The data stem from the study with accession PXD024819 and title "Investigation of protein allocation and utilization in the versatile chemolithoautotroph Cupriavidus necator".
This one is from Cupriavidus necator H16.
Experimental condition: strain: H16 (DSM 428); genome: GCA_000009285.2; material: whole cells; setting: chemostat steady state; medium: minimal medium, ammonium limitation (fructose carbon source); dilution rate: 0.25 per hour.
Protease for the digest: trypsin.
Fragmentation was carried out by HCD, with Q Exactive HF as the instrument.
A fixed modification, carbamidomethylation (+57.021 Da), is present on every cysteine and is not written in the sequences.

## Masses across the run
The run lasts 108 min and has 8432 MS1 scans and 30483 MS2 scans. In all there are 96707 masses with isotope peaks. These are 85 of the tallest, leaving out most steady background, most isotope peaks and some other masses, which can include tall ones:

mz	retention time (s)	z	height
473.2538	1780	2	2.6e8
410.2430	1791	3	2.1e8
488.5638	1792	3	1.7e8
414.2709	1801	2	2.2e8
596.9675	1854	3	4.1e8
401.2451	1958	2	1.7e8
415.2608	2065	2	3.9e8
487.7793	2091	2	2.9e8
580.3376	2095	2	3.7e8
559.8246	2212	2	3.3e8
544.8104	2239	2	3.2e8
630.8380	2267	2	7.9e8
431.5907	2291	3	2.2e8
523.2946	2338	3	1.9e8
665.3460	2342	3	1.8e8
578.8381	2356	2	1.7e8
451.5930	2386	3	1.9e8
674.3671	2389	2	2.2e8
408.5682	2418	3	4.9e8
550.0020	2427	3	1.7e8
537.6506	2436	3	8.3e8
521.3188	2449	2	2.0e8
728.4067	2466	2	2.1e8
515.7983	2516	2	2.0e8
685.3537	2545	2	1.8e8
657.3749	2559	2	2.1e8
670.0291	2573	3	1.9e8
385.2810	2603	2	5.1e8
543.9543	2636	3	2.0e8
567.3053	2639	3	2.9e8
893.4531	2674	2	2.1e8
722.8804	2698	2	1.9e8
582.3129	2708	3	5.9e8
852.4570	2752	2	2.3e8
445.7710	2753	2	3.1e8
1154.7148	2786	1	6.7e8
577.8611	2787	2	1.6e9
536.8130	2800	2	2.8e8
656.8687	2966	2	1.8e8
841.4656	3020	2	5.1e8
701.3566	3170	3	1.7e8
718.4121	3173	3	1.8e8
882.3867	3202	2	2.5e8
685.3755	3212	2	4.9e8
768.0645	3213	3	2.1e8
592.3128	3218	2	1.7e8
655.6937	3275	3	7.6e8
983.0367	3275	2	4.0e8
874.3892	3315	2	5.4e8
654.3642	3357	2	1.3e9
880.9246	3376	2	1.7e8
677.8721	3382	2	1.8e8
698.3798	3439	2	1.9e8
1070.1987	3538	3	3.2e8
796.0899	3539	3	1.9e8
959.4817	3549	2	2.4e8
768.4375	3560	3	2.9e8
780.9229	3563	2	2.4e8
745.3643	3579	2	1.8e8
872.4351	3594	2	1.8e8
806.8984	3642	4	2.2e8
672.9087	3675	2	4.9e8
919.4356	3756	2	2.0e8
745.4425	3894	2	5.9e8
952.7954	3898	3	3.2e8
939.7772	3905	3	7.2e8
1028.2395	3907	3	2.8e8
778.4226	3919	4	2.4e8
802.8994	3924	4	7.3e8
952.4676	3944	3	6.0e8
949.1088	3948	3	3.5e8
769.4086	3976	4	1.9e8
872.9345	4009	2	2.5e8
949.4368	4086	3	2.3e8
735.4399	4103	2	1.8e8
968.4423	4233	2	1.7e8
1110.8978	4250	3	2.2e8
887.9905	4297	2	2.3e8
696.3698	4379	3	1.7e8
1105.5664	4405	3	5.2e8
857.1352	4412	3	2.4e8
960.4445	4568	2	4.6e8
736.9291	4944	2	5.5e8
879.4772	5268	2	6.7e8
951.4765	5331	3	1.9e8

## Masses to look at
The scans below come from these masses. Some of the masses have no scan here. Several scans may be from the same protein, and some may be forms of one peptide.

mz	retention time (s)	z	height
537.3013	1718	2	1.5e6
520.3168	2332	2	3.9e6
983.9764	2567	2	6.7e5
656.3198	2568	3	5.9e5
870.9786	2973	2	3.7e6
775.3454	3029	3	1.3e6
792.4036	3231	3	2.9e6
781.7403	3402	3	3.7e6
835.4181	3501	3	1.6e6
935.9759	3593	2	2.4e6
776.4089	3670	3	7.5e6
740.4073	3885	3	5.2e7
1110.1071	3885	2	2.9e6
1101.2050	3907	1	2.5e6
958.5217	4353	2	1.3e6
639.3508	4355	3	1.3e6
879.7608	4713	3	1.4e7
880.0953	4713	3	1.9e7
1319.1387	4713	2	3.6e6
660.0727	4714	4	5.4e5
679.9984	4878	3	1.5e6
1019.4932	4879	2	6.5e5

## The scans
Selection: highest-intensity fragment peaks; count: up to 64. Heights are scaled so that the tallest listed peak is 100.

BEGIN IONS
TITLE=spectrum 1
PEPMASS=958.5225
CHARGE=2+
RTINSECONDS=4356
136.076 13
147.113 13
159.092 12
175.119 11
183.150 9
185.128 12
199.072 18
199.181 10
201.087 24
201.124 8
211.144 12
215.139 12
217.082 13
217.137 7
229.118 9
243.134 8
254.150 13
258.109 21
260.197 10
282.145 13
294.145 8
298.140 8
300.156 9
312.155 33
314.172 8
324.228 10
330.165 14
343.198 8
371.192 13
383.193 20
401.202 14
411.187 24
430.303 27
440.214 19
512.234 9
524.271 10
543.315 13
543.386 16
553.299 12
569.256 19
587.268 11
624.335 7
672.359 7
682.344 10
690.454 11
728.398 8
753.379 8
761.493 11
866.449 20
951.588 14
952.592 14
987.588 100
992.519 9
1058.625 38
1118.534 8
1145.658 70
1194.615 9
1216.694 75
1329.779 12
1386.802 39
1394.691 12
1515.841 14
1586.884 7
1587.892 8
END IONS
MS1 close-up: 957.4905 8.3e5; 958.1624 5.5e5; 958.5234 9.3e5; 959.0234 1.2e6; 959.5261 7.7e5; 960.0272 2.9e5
Labelled peaks:
147.11: y1 +K
260.20: y2 +L
430.30: y4 +GL
543.39: y5 +I
690.45: y6 +F
761.49: y7 +A
987.59: y9 +PE
1058.63: y10 +A
1145.66: y11 +S
1216.69: y12 +A
1329.78: y13 +L
1386.80: y14 +G
1515.84: y15 +E
1586.88: y16 +A
217.08: b2 +ES
330.17: b3 +I
401.20: b4 +A
587.27: b6 +EG
199.07: b2-H2O
312.16: b3-H2O
383.19: b4-H2O
512.23: b5-H2O
569.26: b6-H2O
682.34: b7-H2O
753.38: b8-H2O
185.13: int(IA)
201.09: int(AE)
201.12: int(SI)
258.11: int(AEG)
282.15: int(EGL-H2O)
298.14: int(APE)
300.16: int(EGL)
314.17: int(IAE)
343.20: int(LASA)
371.19: int(IAEG)
1587.89: y16 iso1
Leading candidate: ESIAEGLASAPEAFIGLLK
Probability correct: 99%

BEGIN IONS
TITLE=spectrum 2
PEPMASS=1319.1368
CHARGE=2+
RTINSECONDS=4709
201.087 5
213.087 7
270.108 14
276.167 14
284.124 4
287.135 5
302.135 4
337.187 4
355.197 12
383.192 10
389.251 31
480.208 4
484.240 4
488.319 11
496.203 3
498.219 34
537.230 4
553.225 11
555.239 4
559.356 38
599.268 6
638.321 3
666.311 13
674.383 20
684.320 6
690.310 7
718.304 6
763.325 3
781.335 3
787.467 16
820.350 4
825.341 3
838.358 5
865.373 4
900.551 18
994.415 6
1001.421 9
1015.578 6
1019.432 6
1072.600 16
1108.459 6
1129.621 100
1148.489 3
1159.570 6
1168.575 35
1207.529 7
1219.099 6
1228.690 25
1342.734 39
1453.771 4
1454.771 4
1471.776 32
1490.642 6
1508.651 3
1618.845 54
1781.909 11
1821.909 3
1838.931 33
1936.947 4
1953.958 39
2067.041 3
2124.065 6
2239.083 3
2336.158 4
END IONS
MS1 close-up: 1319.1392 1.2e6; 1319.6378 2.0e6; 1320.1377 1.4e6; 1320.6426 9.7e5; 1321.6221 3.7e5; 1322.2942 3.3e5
Labelled peaks:
276.17: y2 +TR
389.25: y3 +L
488.32: y4 +V
559.36: y5 +A
674.38: y6 +D
787.47: y7 +L
900.55: y8 +I
1015.58: y9 +D
1072.60: y10 +G
1129.62: y11 +G
1228.69: y12 +V
1342.73: y13 +N
1471.78: y14 +E
1618.85: y15 +F
1781.91: y16 +Y
1838.93: y17 +G
1953.96: y18 +D
2067.04: y19 +I
2124.07: y20 +G
2239.08: y21 +D
2336.16: y22 +P
1168.58: y22++
1219.10: y23++ +T
201.09: b2 +EA
302.14: b3 +T
684.32: b7
1019.43: b10 +DGY
1508.65: b14
1453.77: y14-H2O
1821.91: y17-NH3
1159.57: y22-H2O++
284.12: b3-H2O
496.20: b5-H2O
553.23: b6-H2O
666.31: b7-H2O
781.34: b8-H2O
838.36: b9-H2O
1001.42: b10-H2O
1148.49: b11-H2O
1490.64: b14-H2O
213.09: int(PD)
270.11: int(PDG)
383.19: int(PDGI)
498.22: int(PDGID)
555.24: int(PDGIDG)
1454.77: y14-H2O iso1
Leading candidate: EATPDGIDGYFENVGGDILDAVLTR
Probability correct: 99%

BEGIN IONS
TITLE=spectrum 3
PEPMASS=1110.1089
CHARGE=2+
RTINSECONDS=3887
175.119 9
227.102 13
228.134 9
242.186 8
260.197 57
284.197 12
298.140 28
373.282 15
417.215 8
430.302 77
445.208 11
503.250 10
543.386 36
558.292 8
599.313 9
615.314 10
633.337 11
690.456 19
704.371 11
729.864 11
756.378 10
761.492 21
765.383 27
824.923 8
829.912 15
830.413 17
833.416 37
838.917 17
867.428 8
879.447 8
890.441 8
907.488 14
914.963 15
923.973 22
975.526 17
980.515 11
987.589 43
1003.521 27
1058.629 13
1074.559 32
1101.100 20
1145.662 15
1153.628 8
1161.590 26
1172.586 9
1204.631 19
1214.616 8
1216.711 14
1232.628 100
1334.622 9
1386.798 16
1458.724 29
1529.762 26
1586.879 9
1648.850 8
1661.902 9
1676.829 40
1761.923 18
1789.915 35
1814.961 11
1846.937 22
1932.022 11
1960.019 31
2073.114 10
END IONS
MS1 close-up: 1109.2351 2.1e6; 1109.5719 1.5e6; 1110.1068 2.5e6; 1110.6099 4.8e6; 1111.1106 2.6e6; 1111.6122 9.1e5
Relative to scan 1, this peptide measures about 303.17 Da heavier. Shared peaks include that scan's y5, y6, y7, y9, y10, y11, y14 and y16. Moved by the same mass: that scan's b3 to 633.34 (b5 here), b4 to 704.37 (b6 here), b6 to 890.44 (b8 here).
Labelled peaks:
260.20: y2 +LK
373.28: y3 +L
430.30: y4 +G
543.39: y5 +I
690.46: y6 +F
761.49: y7 +A
987.59: y9 +PE
1058.63: y10 +A
1145.66: y11 +S
1386.80: y14 +GLA
1586.88: y16 +AE
633.34: b5
704.37: b6 +A
833.42: b7 +E
890.44: b8 +G
1003.52: b9 +L
1074.56: b10 +A
1161.59: b11 +S
1232.63: b12 +A
1458.72: b14 +PE
729.86: b14++
1529.76: b15 +A
765.38: b15++
1676.83: b16 +F
838.92: b16++
1789.92: b17 +I
1846.94: b18 +G
923.97: b18++
1960.02: b19 +L
980.52: b19++
2073.11: b20 +L
242.19: y2-H2O
1214.62: b12-H2O
756.38: b15-H2O++
829.91: b16-H2O++
830.41: b16-NH3++
914.96: b18-H2O++
975.53: a9
1204.63: a12
1761.92: a17
1932.02: a19
1101.10: parent-H2O++
227.10: int(PE)
284.20: int(IGL)
298.14: int(APE)
445.21: int(PEAF)
558.29: int(PEAFI)
615.31: int(PEAFIG)
Leading candidate: FRESIAEGLASAPEAFIGLLK
Probability correct: 99%

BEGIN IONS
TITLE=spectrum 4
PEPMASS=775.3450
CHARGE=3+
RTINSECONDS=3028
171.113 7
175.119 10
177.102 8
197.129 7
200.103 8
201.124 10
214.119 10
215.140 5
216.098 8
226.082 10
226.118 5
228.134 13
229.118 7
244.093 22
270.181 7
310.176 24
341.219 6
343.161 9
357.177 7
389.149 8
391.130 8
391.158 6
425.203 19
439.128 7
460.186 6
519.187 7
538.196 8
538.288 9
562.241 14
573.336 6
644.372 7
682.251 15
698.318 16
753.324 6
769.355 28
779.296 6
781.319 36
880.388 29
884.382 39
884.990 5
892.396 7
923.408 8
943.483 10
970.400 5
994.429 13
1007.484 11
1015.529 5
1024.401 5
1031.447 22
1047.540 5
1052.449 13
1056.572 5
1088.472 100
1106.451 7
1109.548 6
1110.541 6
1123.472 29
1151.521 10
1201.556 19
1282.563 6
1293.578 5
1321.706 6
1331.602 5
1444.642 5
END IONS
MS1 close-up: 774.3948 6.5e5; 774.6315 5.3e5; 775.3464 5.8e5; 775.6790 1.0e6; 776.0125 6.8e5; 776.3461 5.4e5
Labelled peaks:
310.18: y2 +YK
425.20: y3 +D
538.29: y4 +I
698.32: y5 +C
769.36: y6 +A
884.38: y7 +D
1031.45: y8 +F
1088.47: y9 +G
1201.56: y10 +L
1444.64: y12 +NE
519.19: b4
682.25: b5 +Y
781.32: b6 +V
880.39: b7 +V
994.43: b8 +N
1123.47: b9 +E
562.24: b9++
1293.58: b11 +LG
226.12: b2-H2O
1106.45: b9-NH3
753.32: a6
171.11: int(LG)
201.12: int(ID-CO)
214.12: int(VN)
216.10: int(NE-CO)
226.08: int(NE-H2O)
229.12: int(ID)
244.09: int(NE)
343.16: int(VNE)
357.18: int(NEL)
389.15: int(CID)
439.13: int(CDY)
460.19: int(DACI)
538.20: int(CDYV)
Leading candidate: DKCDYVVNELGFDACIDYK
Probability correct: 99%

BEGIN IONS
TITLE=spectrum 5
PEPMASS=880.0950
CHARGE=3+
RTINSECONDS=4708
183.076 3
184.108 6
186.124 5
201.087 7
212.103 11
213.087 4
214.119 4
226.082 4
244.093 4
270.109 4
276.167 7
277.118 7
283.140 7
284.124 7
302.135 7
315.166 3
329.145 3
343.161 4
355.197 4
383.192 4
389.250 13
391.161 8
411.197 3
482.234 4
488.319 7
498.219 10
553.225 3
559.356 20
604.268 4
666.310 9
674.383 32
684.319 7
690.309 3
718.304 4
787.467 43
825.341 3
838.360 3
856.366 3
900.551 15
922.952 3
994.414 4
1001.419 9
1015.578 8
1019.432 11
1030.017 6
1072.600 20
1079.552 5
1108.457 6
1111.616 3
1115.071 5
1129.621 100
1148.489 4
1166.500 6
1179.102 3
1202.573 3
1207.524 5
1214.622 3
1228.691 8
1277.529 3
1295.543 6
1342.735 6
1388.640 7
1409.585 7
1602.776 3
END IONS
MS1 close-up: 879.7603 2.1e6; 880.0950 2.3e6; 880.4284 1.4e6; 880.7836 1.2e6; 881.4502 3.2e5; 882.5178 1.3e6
Labelled peaks:
276.17: y2 +TR
389.25: y3 +L
488.32: y4 +V
559.36: y5 +A
674.38: y6 +D
787.47: y7 +L
900.55: y8 +I
1015.58: y9 +D
1072.60: y10 +G
1129.62: y11 +G
1228.69: y12 +V
1342.74: y13 +N
201.09: b2 +EA
302.14: b3 +T
684.32: b7
856.37: b9 +DG
1019.43: b10 +Y
1166.50: b11 +F
1295.54: b12 +E
1409.59: b13 +N
186.12: y3-H2O++
1111.62: y11-H2O
183.08: b2-H2O
284.12: b3-H2O
553.23: b6-H2O
666.31: b7-H2O
838.36: b9-H2O
1001.42: b10-H2O
1148.49: b11-H2O
1277.53: b12-H2O
213.09: int(PD)
214.12: int(NV)
226.08: int(EN-H2O)
244.09: int(EN)
270.11: int(PDG)
277.12: int(FE)
329.15: int(VGGD)
343.16: int(ENV)
383.19: int(PDGI)
391.16: int(FEN)
498.22: int(PDGID)
Leading candidate: EATPDGIDGYFENVGGDILDAVLTR isolated at M+1
Probability correct: 99%

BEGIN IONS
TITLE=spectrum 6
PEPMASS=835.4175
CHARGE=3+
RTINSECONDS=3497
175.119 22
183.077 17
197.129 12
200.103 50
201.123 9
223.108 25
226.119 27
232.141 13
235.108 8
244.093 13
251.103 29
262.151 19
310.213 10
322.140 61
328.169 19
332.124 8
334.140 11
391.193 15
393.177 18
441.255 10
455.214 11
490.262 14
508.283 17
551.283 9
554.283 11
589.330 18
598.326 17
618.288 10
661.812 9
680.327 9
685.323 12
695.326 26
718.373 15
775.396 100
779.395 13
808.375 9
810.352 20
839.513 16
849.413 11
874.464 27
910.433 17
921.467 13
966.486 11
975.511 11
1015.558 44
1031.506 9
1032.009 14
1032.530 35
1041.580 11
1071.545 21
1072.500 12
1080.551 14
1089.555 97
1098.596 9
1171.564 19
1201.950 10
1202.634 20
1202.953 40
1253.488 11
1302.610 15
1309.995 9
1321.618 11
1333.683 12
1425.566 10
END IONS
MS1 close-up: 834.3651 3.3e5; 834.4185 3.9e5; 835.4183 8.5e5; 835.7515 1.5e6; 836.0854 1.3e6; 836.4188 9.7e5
Labelled peaks:
175.12: y1 +R
262.15: y2 +S
391.19: y3 +E
490.26: y4 +V
589.33: y5 +V
718.37: y6 +E
775.40: y7 +G
874.46: y8 +V
975.51: y9 +T
1032.53: y10 +G
1089.56: y11 +G
1202.63: y12 +I
1333.68: y13 +M
251.10: b2 +SY
322.14: b3 +A
393.18: b4 +A
618.29: b6 +PQ
1072.50: b10
1171.56: b11 +V
1302.61: b12 +M
1071.55: y11-H2O
223.11: a2
201.12: int(TV)
226.12: int(PQ)
235.11: int(YA)
455.21: int(PLDE)
551.28: int(PQPLD)
554.28: int(PLDEV)
680.33: int(PQPLDE)
685.32: int(PLDEVM)
Leading candidate: SYAAPQPLDEVMIGGTVGEVVESR
Probability correct: 99%

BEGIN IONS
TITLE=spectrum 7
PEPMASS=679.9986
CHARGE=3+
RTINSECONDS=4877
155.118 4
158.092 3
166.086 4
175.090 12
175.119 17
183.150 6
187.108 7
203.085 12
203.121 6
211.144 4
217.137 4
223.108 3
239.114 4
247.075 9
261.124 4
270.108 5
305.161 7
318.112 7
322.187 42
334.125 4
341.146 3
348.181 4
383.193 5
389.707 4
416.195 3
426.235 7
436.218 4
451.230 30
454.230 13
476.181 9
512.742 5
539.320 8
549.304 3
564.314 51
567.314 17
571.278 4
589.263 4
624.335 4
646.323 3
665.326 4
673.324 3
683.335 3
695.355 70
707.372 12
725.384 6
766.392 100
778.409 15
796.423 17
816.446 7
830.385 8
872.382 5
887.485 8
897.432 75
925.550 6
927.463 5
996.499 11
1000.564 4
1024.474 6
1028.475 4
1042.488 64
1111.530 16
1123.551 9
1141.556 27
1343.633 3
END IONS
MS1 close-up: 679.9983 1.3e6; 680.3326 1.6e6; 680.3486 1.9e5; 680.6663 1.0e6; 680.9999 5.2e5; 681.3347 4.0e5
Labelled peaks:
175.12: y1 +R
322.19: y2 +F
451.23: y3 +E
564.31: y4 +L
695.36: y5 +M
348.18: y5++
766.39: y6 +A
897.43: y7 +M
996.50: y8 +V
1111.53: y9 +D
383.19: b4
454.23: b5 +A
567.31: b6 +L
624.34: b7 +G
725.38: b8 +T
796.42: b9 +A
927.46: b10 +M
1042.49: b11 +D
1141.56: b12 +V
1343.63: b14 +MA
158.09: y1-NH3
305.16: y2-NH3
436.22: b5-H2O
549.30: b6-H2O
707.37: b8-H2O
778.41: b9-H2O
1024.47: b11-H2O
1123.55: b12-H2O
426.24: a5
539.32: a6
175.09: int(AM-CO)
203.09: int(AM)
247.08: int(MD)
270.11: int(GPD)
318.11: int(AMD)
334.13: int(MAM)
341.15: int(GPDA)
Leading candidate: IGPDALGTAMDVMAMLEFR
Probability correct: 99%

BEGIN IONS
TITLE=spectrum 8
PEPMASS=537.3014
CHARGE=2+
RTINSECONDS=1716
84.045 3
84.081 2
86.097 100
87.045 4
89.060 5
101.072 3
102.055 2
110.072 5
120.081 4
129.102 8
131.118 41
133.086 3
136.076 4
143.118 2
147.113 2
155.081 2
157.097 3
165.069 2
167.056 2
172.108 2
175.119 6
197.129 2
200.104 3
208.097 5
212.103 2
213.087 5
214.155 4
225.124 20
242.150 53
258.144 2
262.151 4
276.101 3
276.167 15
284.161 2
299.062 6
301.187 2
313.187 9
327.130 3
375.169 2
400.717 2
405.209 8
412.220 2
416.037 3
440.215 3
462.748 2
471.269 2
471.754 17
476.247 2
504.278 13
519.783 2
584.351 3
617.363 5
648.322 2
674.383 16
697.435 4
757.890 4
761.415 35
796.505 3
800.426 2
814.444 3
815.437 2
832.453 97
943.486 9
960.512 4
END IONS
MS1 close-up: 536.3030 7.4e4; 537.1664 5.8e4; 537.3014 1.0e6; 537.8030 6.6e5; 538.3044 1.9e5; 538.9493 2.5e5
Labelled peaks:
175.12: y1 +R
276.17: y2 +T
405.21: y3 +E
504.28: y4 +V
617.36: y5 +L
674.38: y6 +G
761.42: y7 +S
832.45: y8 +A
960.51: y9 +Q
242.15: b2 +LQ
313.19: b3 +A
814.44: y8-H2O
943.49: y9-NH3
471.75: y9-H2O++
225.12: b2-NH3
440.22: b5-NH3
214.16: a2
172.11: int(QA-CO)
200.10: int(QA)
258.14: int(SGL)
84.05: E-H2O immonium
86.10: L/I immonium
101.07: Q immonium
102.06: E immonium
Leading candidate: LQASGLVETR
Probability correct: 99%

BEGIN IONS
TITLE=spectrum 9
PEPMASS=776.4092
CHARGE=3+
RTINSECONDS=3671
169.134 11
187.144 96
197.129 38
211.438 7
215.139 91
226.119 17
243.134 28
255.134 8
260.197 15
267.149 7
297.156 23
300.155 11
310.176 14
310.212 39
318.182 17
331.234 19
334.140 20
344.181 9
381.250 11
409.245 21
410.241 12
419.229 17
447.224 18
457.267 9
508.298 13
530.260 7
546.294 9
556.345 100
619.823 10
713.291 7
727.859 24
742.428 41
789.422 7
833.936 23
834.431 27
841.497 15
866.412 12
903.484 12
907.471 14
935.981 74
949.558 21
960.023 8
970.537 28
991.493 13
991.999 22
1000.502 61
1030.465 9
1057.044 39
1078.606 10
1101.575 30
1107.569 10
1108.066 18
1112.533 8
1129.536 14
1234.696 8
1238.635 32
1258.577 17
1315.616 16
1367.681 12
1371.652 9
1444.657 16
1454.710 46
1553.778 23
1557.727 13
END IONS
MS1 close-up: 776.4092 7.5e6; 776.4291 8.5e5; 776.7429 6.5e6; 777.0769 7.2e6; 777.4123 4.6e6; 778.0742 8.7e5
Labelled peaks:
260.20: y2 +LK
331.23: y3 +A
556.35: y5 +PQ
742.43: y6 +W
841.50: y7 +V
970.54: y8 +E
1101.58: y9 +M
1238.64: y10 +H
619.82: y10++
1367.68: y11 +E
1454.71: y12 +S
727.86: y12++
1553.78: y13 +V
833.94: y14++ +I
907.47: y15++ +F
935.98: y16++ +G
1000.50: y17++ +E
1057.04: y18++ +I
1107.57: y19++ +T
215.14: b2 +LT
457.27: b4 +IE
991.49: y17-H2O++
197.13: b2-H2O
310.21: b3-H2O
187.14: a2
226.12: int(PQ)
243.13: int(IE)
297.16: int(PQA)
300.16: int(IEG)
318.18: int(GFI)
334.14: int(EGF)
344.18: int(TIE)
410.24: int(PQAL)
447.22: int(IEGF)
834.43: y14++ iso1
992.00: y17-H2O++ iso1
1108.07: y19++ iso1
Leading candidate: LTIEGFIVSEHMEVWPQALK
Probability correct: 99%

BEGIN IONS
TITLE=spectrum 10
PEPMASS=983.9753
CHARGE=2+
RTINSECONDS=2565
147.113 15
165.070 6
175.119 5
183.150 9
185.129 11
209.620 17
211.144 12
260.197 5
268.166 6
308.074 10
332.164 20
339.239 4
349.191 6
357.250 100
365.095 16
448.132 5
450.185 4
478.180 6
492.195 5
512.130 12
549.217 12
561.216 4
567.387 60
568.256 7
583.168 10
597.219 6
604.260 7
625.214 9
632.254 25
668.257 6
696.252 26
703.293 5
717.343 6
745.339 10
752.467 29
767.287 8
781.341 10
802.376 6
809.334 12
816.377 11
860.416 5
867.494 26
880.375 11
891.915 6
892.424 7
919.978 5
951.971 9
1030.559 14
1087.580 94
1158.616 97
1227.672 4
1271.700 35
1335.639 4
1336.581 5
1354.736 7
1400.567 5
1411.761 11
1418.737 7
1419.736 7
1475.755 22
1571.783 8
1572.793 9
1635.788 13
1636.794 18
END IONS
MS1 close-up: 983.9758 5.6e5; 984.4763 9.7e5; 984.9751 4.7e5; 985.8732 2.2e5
Labelled peaks:
147.11: y1 +K
260.20: y2 +L
357.25: y3 +P
567.39: y5 +PL
752.47: y7 +GQ
867.49: y8 +D
1030.56: y9 +Y
1087.58: y10 +G
1158.62: y11 +A
1271.70: y12 +I
1418.74: y13 +M[Oxidation]
1475.76: y14 +G
1635.79: y15 +C
891.92: y16++ +M[Oxidation]
185.13: b2 +IA
332.16: b3 +M[Oxidation]
492.20: b4 +C
549.22: b5 +G
696.25: b6 +M[Oxidation]
809.33: b7 +I
880.38: b8 +A
1400.57: b13
339.24: y3-H2O
1354.74: y13-CH4SO
1411.76: y14-CH4SO
1571.78: y15-CH4SO
268.17: b3-CH4SO
632.25: b6-CH4SO
745.34: b7-CH4SO
816.38: b8-CH4SO
668.26: a6
781.34: a7
951.97: parent-CH4SO++
183.15: int(PL-CO)
211.14: int(PL)
308.07: int(M[Oxidation]C)
365.10: int(M[Oxidation]CG)
478.18: int(CGM[Oxidation]I)
512.13: int(M[Oxidation]CGM[Oxidation])
892.42: y16++ iso1
1419.74: y13 iso1
1572.79: y15-CH4SO iso1
1636.79: y15 iso1
Leading candidate: IAM[Oxidation]CGM[Oxidation]IAGYDGQPLPLK
Probability correct: 99%

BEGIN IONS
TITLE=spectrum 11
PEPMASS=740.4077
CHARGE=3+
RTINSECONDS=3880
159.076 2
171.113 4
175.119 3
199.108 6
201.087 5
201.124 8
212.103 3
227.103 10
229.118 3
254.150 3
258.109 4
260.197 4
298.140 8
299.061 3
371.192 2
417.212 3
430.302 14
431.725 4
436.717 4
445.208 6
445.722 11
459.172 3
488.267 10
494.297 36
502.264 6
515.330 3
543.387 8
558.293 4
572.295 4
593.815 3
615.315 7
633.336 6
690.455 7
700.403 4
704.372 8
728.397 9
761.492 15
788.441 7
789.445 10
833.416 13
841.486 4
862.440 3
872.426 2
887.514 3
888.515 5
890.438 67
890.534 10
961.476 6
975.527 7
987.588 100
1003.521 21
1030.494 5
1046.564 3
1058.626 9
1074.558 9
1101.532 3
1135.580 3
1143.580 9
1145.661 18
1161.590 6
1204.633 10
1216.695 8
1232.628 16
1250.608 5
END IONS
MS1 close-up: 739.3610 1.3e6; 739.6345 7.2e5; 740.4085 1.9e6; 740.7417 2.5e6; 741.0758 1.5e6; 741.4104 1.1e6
The same neutral mass as scan 3, in a different charge state and at about the same time. Recurring here: scan 3's y2, y4, y5, y6, y7, y9, y10 and y11.
Labelled peaks:
260.20: y2 +LK
430.30: y4 +GL
543.39: y5 +I
690.46: y6 +F
761.49: y7 +A
890.53: y8 +E
987.59: y9 +P
494.30: y9++
1058.63: y10 +A
1145.66: y11 +S
1216.70: y12 +A
633.34: b5
704.37: b6 +A
833.42: b7 +E
417.21: b7++
890.44: b8 +G
445.72: b8++
1003.52: b9 +L
502.26: b9++
1074.56: b10 +A
1161.59: b11 +S
1232.63: b12 +A
841.49: y17-H2O++
872.43: b8-H2O
436.72: b8-H2O++
1143.58: b11-H2O
572.30: b11-H2O++
862.44: a8
975.53: a9
1046.56: a10
1204.63: a12
159.08: int(AS)
171.11: int(GL)
199.11: int(PE-CO)
201.09: int(AE)
201.12: int(SI)
227.10: int(PE)
258.11: int(AEG)
298.14: int(APE)
371.19: int(IAEG)
445.21: int(PEAF)
558.29: int(PEAFI)
615.32: int(PEAFIG)
Leading candidate: FRESIAEGLASAPEAFIGLLK
Probability correct: 99%

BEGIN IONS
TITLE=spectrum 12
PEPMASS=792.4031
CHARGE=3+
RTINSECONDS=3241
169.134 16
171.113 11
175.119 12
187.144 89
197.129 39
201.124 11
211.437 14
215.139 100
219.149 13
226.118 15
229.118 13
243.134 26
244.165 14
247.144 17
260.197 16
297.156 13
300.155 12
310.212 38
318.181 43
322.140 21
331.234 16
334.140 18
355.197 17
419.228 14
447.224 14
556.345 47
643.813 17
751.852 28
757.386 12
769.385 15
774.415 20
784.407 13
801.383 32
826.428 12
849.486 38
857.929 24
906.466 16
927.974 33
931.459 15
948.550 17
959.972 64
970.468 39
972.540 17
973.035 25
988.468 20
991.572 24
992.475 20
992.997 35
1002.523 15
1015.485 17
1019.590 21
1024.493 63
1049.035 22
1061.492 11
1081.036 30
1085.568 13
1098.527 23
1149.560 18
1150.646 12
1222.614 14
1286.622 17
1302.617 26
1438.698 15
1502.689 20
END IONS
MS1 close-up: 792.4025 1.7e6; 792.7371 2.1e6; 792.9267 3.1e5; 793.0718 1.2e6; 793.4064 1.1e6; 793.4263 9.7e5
Relative to scan 9, the neutral mass is about 47.98 Da heavier. Shared peaks include scan 9's b2, y2, y3 and y5. Shifted by that mass, divided by the ion's charge: scan 9's y9 to 1149.56, y10 to 1286.62, y10++ to 643.81, y12 to 1502.69, y14++ to 857.93.
Labelled peaks:
260.20: y2 +LK
331.23: y3 +A
556.35: y5 +PQ
774.42: y6 +W[Dioxidation]
1002.52: y8 +EV
1149.56: y9 +M[Oxidation]
1286.62: y10 +H
643.81: y10++
1502.69: y12 +SE
857.93: y14++ +IV
931.46: y15++ +F
959.97: y16++ +G
1024.49: y17++ +E
1081.04: y18++ +I
215.14: b2 +LT
757.39: y6-NH3
1085.57: y9-CH4SO
1222.61: y10-CH4SO
1438.70: y12-CH4SO
927.97: y16-CH4SO++
1015.49: y17-H2O++
1049.04: y18-CH4SO++
197.13: b2-H2O
310.21: b3-H2O
187.14: a2
201.12: int(EV-CO)
226.12: int(PQ)
229.12: int(EV)
243.13: int(IE)
297.16: int(PQA)
300.16: int(IEG)
318.18: int(GFI)
334.14: int(EGF)
447.22: int(IEGF)
Leading candidate: LTIEGFIVSEHM[Oxidation]EVW[Dioxidation]PQALK
Probability correct: 90%

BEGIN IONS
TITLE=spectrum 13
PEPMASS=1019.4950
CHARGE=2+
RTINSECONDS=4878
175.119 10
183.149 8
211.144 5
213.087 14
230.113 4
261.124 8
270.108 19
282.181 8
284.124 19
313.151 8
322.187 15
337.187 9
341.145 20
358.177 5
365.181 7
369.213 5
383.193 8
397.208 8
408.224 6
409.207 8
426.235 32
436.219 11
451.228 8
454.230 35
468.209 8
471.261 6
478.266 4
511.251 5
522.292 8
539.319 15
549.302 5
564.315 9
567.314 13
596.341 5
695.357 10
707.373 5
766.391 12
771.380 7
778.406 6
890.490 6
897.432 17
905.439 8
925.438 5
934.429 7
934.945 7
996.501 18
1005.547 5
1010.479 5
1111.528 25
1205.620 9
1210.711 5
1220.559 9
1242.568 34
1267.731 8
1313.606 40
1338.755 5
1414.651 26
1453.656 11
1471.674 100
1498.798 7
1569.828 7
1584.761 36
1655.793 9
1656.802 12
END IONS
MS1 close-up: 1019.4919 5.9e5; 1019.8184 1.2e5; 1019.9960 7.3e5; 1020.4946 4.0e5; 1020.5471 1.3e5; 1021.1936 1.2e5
Same neutral mass as scan 7, in a different charge state and at about the same time. Recurring here: scan 7's y2, y3, y4, y5, y6, y7, y8 and y9.
Labelled peaks:
175.12: y1 +R
322.19: y2 +F
451.23: y3 +E
564.32: y4 +L
695.36: y5 +M
766.39: y6 +A
897.43: y7 +M
996.50: y8 +V
1111.53: y9 +D
1242.57: y10 +M
1313.61: y11 +A
1414.65: y12 +T
1471.67: y13 +G
1584.76: y14 +L
1655.79: y15 +A
383.19: b4
454.23: b5 +A
567.31: b6 +L
1453.66: y13-H2O
925.44: y17-H2O++
365.18: b4-H2O
436.22: b5-H2O
549.30: b6-H2O
707.37: b8-H2O
778.41: b9-H2O
426.24: a5
539.32: a6
213.09: int(PD)
230.11: int(GTA)
270.11: int(GPD)
284.12: int(PDA)
341.15: int(GPDA)
397.21: int(PDAL)
1656.80: y15 iso1
Leading candidate: IGPDALGTAMDVMAMLEFR
Probability correct: 99%

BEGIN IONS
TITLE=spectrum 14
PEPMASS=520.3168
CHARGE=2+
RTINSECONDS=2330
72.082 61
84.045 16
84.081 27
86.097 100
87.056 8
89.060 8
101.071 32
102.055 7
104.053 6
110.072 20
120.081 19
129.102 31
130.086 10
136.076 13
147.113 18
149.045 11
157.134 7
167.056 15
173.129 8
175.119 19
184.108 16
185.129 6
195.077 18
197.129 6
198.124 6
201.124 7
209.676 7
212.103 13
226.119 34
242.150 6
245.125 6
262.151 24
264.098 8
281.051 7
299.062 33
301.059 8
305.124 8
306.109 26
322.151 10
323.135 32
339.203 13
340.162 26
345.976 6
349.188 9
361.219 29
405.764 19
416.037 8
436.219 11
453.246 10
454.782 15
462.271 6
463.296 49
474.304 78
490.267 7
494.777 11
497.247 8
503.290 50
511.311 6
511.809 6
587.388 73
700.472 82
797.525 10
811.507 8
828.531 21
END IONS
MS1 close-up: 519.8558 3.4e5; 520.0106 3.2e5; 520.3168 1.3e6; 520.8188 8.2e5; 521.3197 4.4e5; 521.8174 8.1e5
Labelled peaks:
175.12: y1 +R
262.15: y2 +S
361.22: y3 +V
474.30: y4 +L
587.39: y5 +I
700.47: y6 +L
828.53: y7 +Q
463.30: y8++ +P
212.10: b2 +NP
340.16: b3 +Q
453.25: b4 +L
245.13: y2-NH3
811.51: y7-NH3
405.76: y7-H2O++
454.78: y8-NH3++
195.08: b2-NH3
322.15: b3-H2O
323.14: b3-NH3
436.22: b4-NH3
87.06: a1
184.11: a2
511.31: parent-H2O++
511.81: parent-NH3++
198.12: int(PQ-CO)
226.12: int(PQ)
242.15: int(QL)
339.20: int(PQL)
72.08: V immonium
84.05: Q-NH3 immonium
86.10: L/I immonium
101.07: Q immonium
Leading candidate: NPQLILVSR
Probability correct: 65%
Competing matches: NPQLLLVSR, probability 35%
Mass alone cannot separate the I and L versions.

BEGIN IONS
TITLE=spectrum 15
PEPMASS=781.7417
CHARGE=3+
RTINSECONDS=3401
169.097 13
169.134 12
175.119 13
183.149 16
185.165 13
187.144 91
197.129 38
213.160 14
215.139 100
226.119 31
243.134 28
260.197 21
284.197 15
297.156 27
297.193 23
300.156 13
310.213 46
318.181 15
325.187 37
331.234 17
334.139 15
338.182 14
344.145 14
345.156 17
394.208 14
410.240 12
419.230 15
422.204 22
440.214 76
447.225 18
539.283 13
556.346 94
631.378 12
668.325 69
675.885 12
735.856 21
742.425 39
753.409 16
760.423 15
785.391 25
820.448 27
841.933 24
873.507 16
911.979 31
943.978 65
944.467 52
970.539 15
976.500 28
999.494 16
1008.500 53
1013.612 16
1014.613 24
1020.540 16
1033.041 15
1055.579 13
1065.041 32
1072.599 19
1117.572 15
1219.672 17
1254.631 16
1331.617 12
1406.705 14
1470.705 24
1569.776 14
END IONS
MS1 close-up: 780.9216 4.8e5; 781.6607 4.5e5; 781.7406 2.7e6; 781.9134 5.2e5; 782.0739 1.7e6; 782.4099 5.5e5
Compared with scan 9, this peptide measures about 16.00 Da heavier. Recurring here: that scan's b2, y2, y3, y5, y6 and y8. Shifted by that mass, divided by the ion's charge: scan 9's y9 to 1117.57, y10 to 1254.63, y12 to 1470.71, y12++ to 735.86, y13 to 1569.78.
Labelled peaks:
260.20: y2 +LK
331.23: y3 +A
556.35: y5 +PQ
742.43: y6 +W
970.54: y8 +EV
1117.57: y9 +M[Oxidation]
1254.63: y10 +H
1470.71: y12 +SE
735.86: y12++
1569.78: y13 +V
785.39: y13++
841.93: y14++ +I
943.98: y16++ +GF
1008.50: y17++ +E
1065.04: y18++ +I
215.14: b2 +LT
873.51: b8
1406.71: y12-CH4SO
911.98: y16-CH4SO++
976.50: y17-CH4SO++
999.49: y17-H2O++
1033.04: y18-CH4SO++
197.13: b2-H2O
310.21: b3-H2O
187.14: a2
185.17: int(IV-CO)
213.16: int(IV)
226.12: int(PQ)
243.13: int(IE)
297.16: int(PQA)
300.16: int(IEG)
318.18: int(GFI)
334.14: int(EGF)
410.24: int(PQAL)
447.23: int(IEGF)
Leading candidate: LTIEGFIVSEHM[Oxidation]EVWPQALK
Probability correct: 99%

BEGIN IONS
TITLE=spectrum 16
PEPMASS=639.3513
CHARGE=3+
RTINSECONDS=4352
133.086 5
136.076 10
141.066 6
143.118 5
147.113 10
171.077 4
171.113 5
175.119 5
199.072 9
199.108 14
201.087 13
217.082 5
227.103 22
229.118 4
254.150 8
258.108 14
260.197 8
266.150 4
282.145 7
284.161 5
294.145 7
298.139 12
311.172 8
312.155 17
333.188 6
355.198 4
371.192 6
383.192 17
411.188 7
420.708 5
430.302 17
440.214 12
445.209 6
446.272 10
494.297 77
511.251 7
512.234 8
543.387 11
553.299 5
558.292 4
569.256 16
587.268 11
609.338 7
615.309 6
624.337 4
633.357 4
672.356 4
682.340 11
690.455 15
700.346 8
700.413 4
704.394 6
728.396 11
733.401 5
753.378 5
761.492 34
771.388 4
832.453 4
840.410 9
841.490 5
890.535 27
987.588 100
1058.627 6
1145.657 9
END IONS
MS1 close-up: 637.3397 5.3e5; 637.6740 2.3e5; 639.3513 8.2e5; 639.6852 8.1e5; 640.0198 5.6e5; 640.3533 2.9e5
The same neutral mass as scan 1, at another charge and at about the same time. Shared peaks include scan 1's y2, y4, y5, y6, y7, y9, y10 and y11.
Labelled peaks:
147.11: y1 +K
260.20: y2 +L
430.30: y4 +GL
543.39: y5 +I
690.46: y6 +F
761.49: y7 +A
890.54: y8 +E
987.59: y9 +P
494.30: y9++
1058.63: y10 +A
1145.66: y11 +S
217.08: b2 +ES
587.27: b6
700.35: b7 +L
771.39: b8 +A
199.07: b2-H2O
312.16: b3-H2O
383.19: b4-H2O
512.23: b5-H2O
569.26: b6-H2O
682.34: b7-H2O
753.38: b8-H2O
840.41: b9-H2O
672.36: a7
143.12: int(GL-CO)
171.11: int(GL)
199.11: int(PE-CO)
201.09: int(AE)
227.10: int(PE)
258.11: int(AEG)
298.14: int(APE)
371.19: int(IAEG)
445.21: int(PEAF)
558.29: int(PEAFI)
Leading candidate: ESIAEGLASAPEAFIGLLK
Probability correct: 99%

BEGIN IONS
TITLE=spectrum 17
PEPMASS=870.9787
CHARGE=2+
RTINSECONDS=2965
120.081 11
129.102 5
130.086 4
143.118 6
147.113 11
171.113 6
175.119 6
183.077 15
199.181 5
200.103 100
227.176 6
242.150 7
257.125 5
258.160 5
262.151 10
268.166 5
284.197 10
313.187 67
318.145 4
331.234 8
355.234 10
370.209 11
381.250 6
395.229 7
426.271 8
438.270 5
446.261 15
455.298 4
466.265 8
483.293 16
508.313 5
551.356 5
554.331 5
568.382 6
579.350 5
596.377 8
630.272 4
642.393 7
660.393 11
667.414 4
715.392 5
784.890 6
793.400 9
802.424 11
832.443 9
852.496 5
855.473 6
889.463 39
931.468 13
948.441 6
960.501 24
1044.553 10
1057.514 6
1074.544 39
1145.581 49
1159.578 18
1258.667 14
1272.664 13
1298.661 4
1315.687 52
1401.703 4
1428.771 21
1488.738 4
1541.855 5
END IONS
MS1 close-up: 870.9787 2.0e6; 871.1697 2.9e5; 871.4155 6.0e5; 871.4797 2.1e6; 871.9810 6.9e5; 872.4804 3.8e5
Labelled peaks: none made
Leading candidate: no confident match

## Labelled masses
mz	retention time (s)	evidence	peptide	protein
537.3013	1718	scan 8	LQASGLVETR	FadR family transcriptional regulator (Q0K4Z2)
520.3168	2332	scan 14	NPQLILVSR (I or L uncertain)	NADP-dependent oxidoreductase (Q0KBF6)
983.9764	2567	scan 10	IAM[Oxidation]CGM[Oxidation]IAGYDGQPLPLK	NADP-dependent oxidoreductase (Q0KBF6)
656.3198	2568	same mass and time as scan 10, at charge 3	IAM[Oxidation]CGM[Oxidation]IAGYDGQPLPLK	NADP-dependent oxidoreductase (Q0KBF6)
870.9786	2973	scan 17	unassigned	-
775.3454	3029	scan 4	DKCDYVVNELGFDACIDYK	NADP-dependent oxidoreductase (Q0KBF6)
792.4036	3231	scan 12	LTIEGFIVSEHM[Oxidation]EVW[Dioxidation]PQALK	NADP-dependent oxidoreductase (Q0KBF6)
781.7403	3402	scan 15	LTIEGFIVSEHM[Oxidation]EVWPQALK	NADP-dependent oxidoreductase (Q0KBF6)
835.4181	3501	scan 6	SYAAPQPLDEVMIGGTVGEVVESR	NADP-dependent oxidoreductase (Q0KBF6)
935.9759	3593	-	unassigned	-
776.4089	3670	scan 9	LTIEGFIVSEHMEVWPQALK	NADP-dependent oxidoreductase (Q0KBF6)
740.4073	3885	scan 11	FRESIAEGLASAPEAFIGLLK	NADP-dependent oxidoreductase (Q0KBF6)
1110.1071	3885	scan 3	FRESIAEGLASAPEAFIGLLK	NADP-dependent oxidoreductase (Q0KBF6)
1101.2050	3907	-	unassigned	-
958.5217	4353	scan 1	ESIAEGLASAPEAFIGLLK	NADP-dependent oxidoreductase (Q0KBF6)
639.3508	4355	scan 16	ESIAEGLASAPEAFIGLLK	NADP-dependent oxidoreductase (Q0KBF6)
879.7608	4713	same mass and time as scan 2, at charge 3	EATPDGIDGYFENVGGDILDAVLTR	NADP-dependent oxidoreductase (Q0KBF6)
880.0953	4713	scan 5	EATPDGIDGYFENVGGDILDAVLTR isolated at M+1	NADP-dependent oxidoreductase (Q0KBF6)
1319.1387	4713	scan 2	EATPDGIDGYFENVGGDILDAVLTR	NADP-dependent oxidoreductase (Q0KBF6)
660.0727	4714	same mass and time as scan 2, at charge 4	EATPDGIDGYFENVGGDILDAVLTR	NADP-dependent oxidoreductase (Q0KBF6)
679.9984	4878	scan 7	IGPDALGTAMDVMAMLEFR	FadR family transcriptional regulator (Q0K4Z2)
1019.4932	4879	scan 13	IGPDALGTAMDVMAMLEFR	FadR family transcriptional regulator (Q0K4Z2)

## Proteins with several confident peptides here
- Scans 1, 2, 3, 4, 5, 6, 9, 10, 11, 12, 14, 15 and 16: 8 peptides of NADP-dependent oxidoreductase (H16_A1533, Q0KBF6). These scans cover residues 60-83, 182-200, 214-238, 245-291 and 304-324 of its 336 residues.
- Scans 7, 8 and 13: 2 peptides of FadR family transcriptional regulator (H16_B0126, Q0K4Z2). These scans cover residues 71-80 and 100-118 of its 254 residues.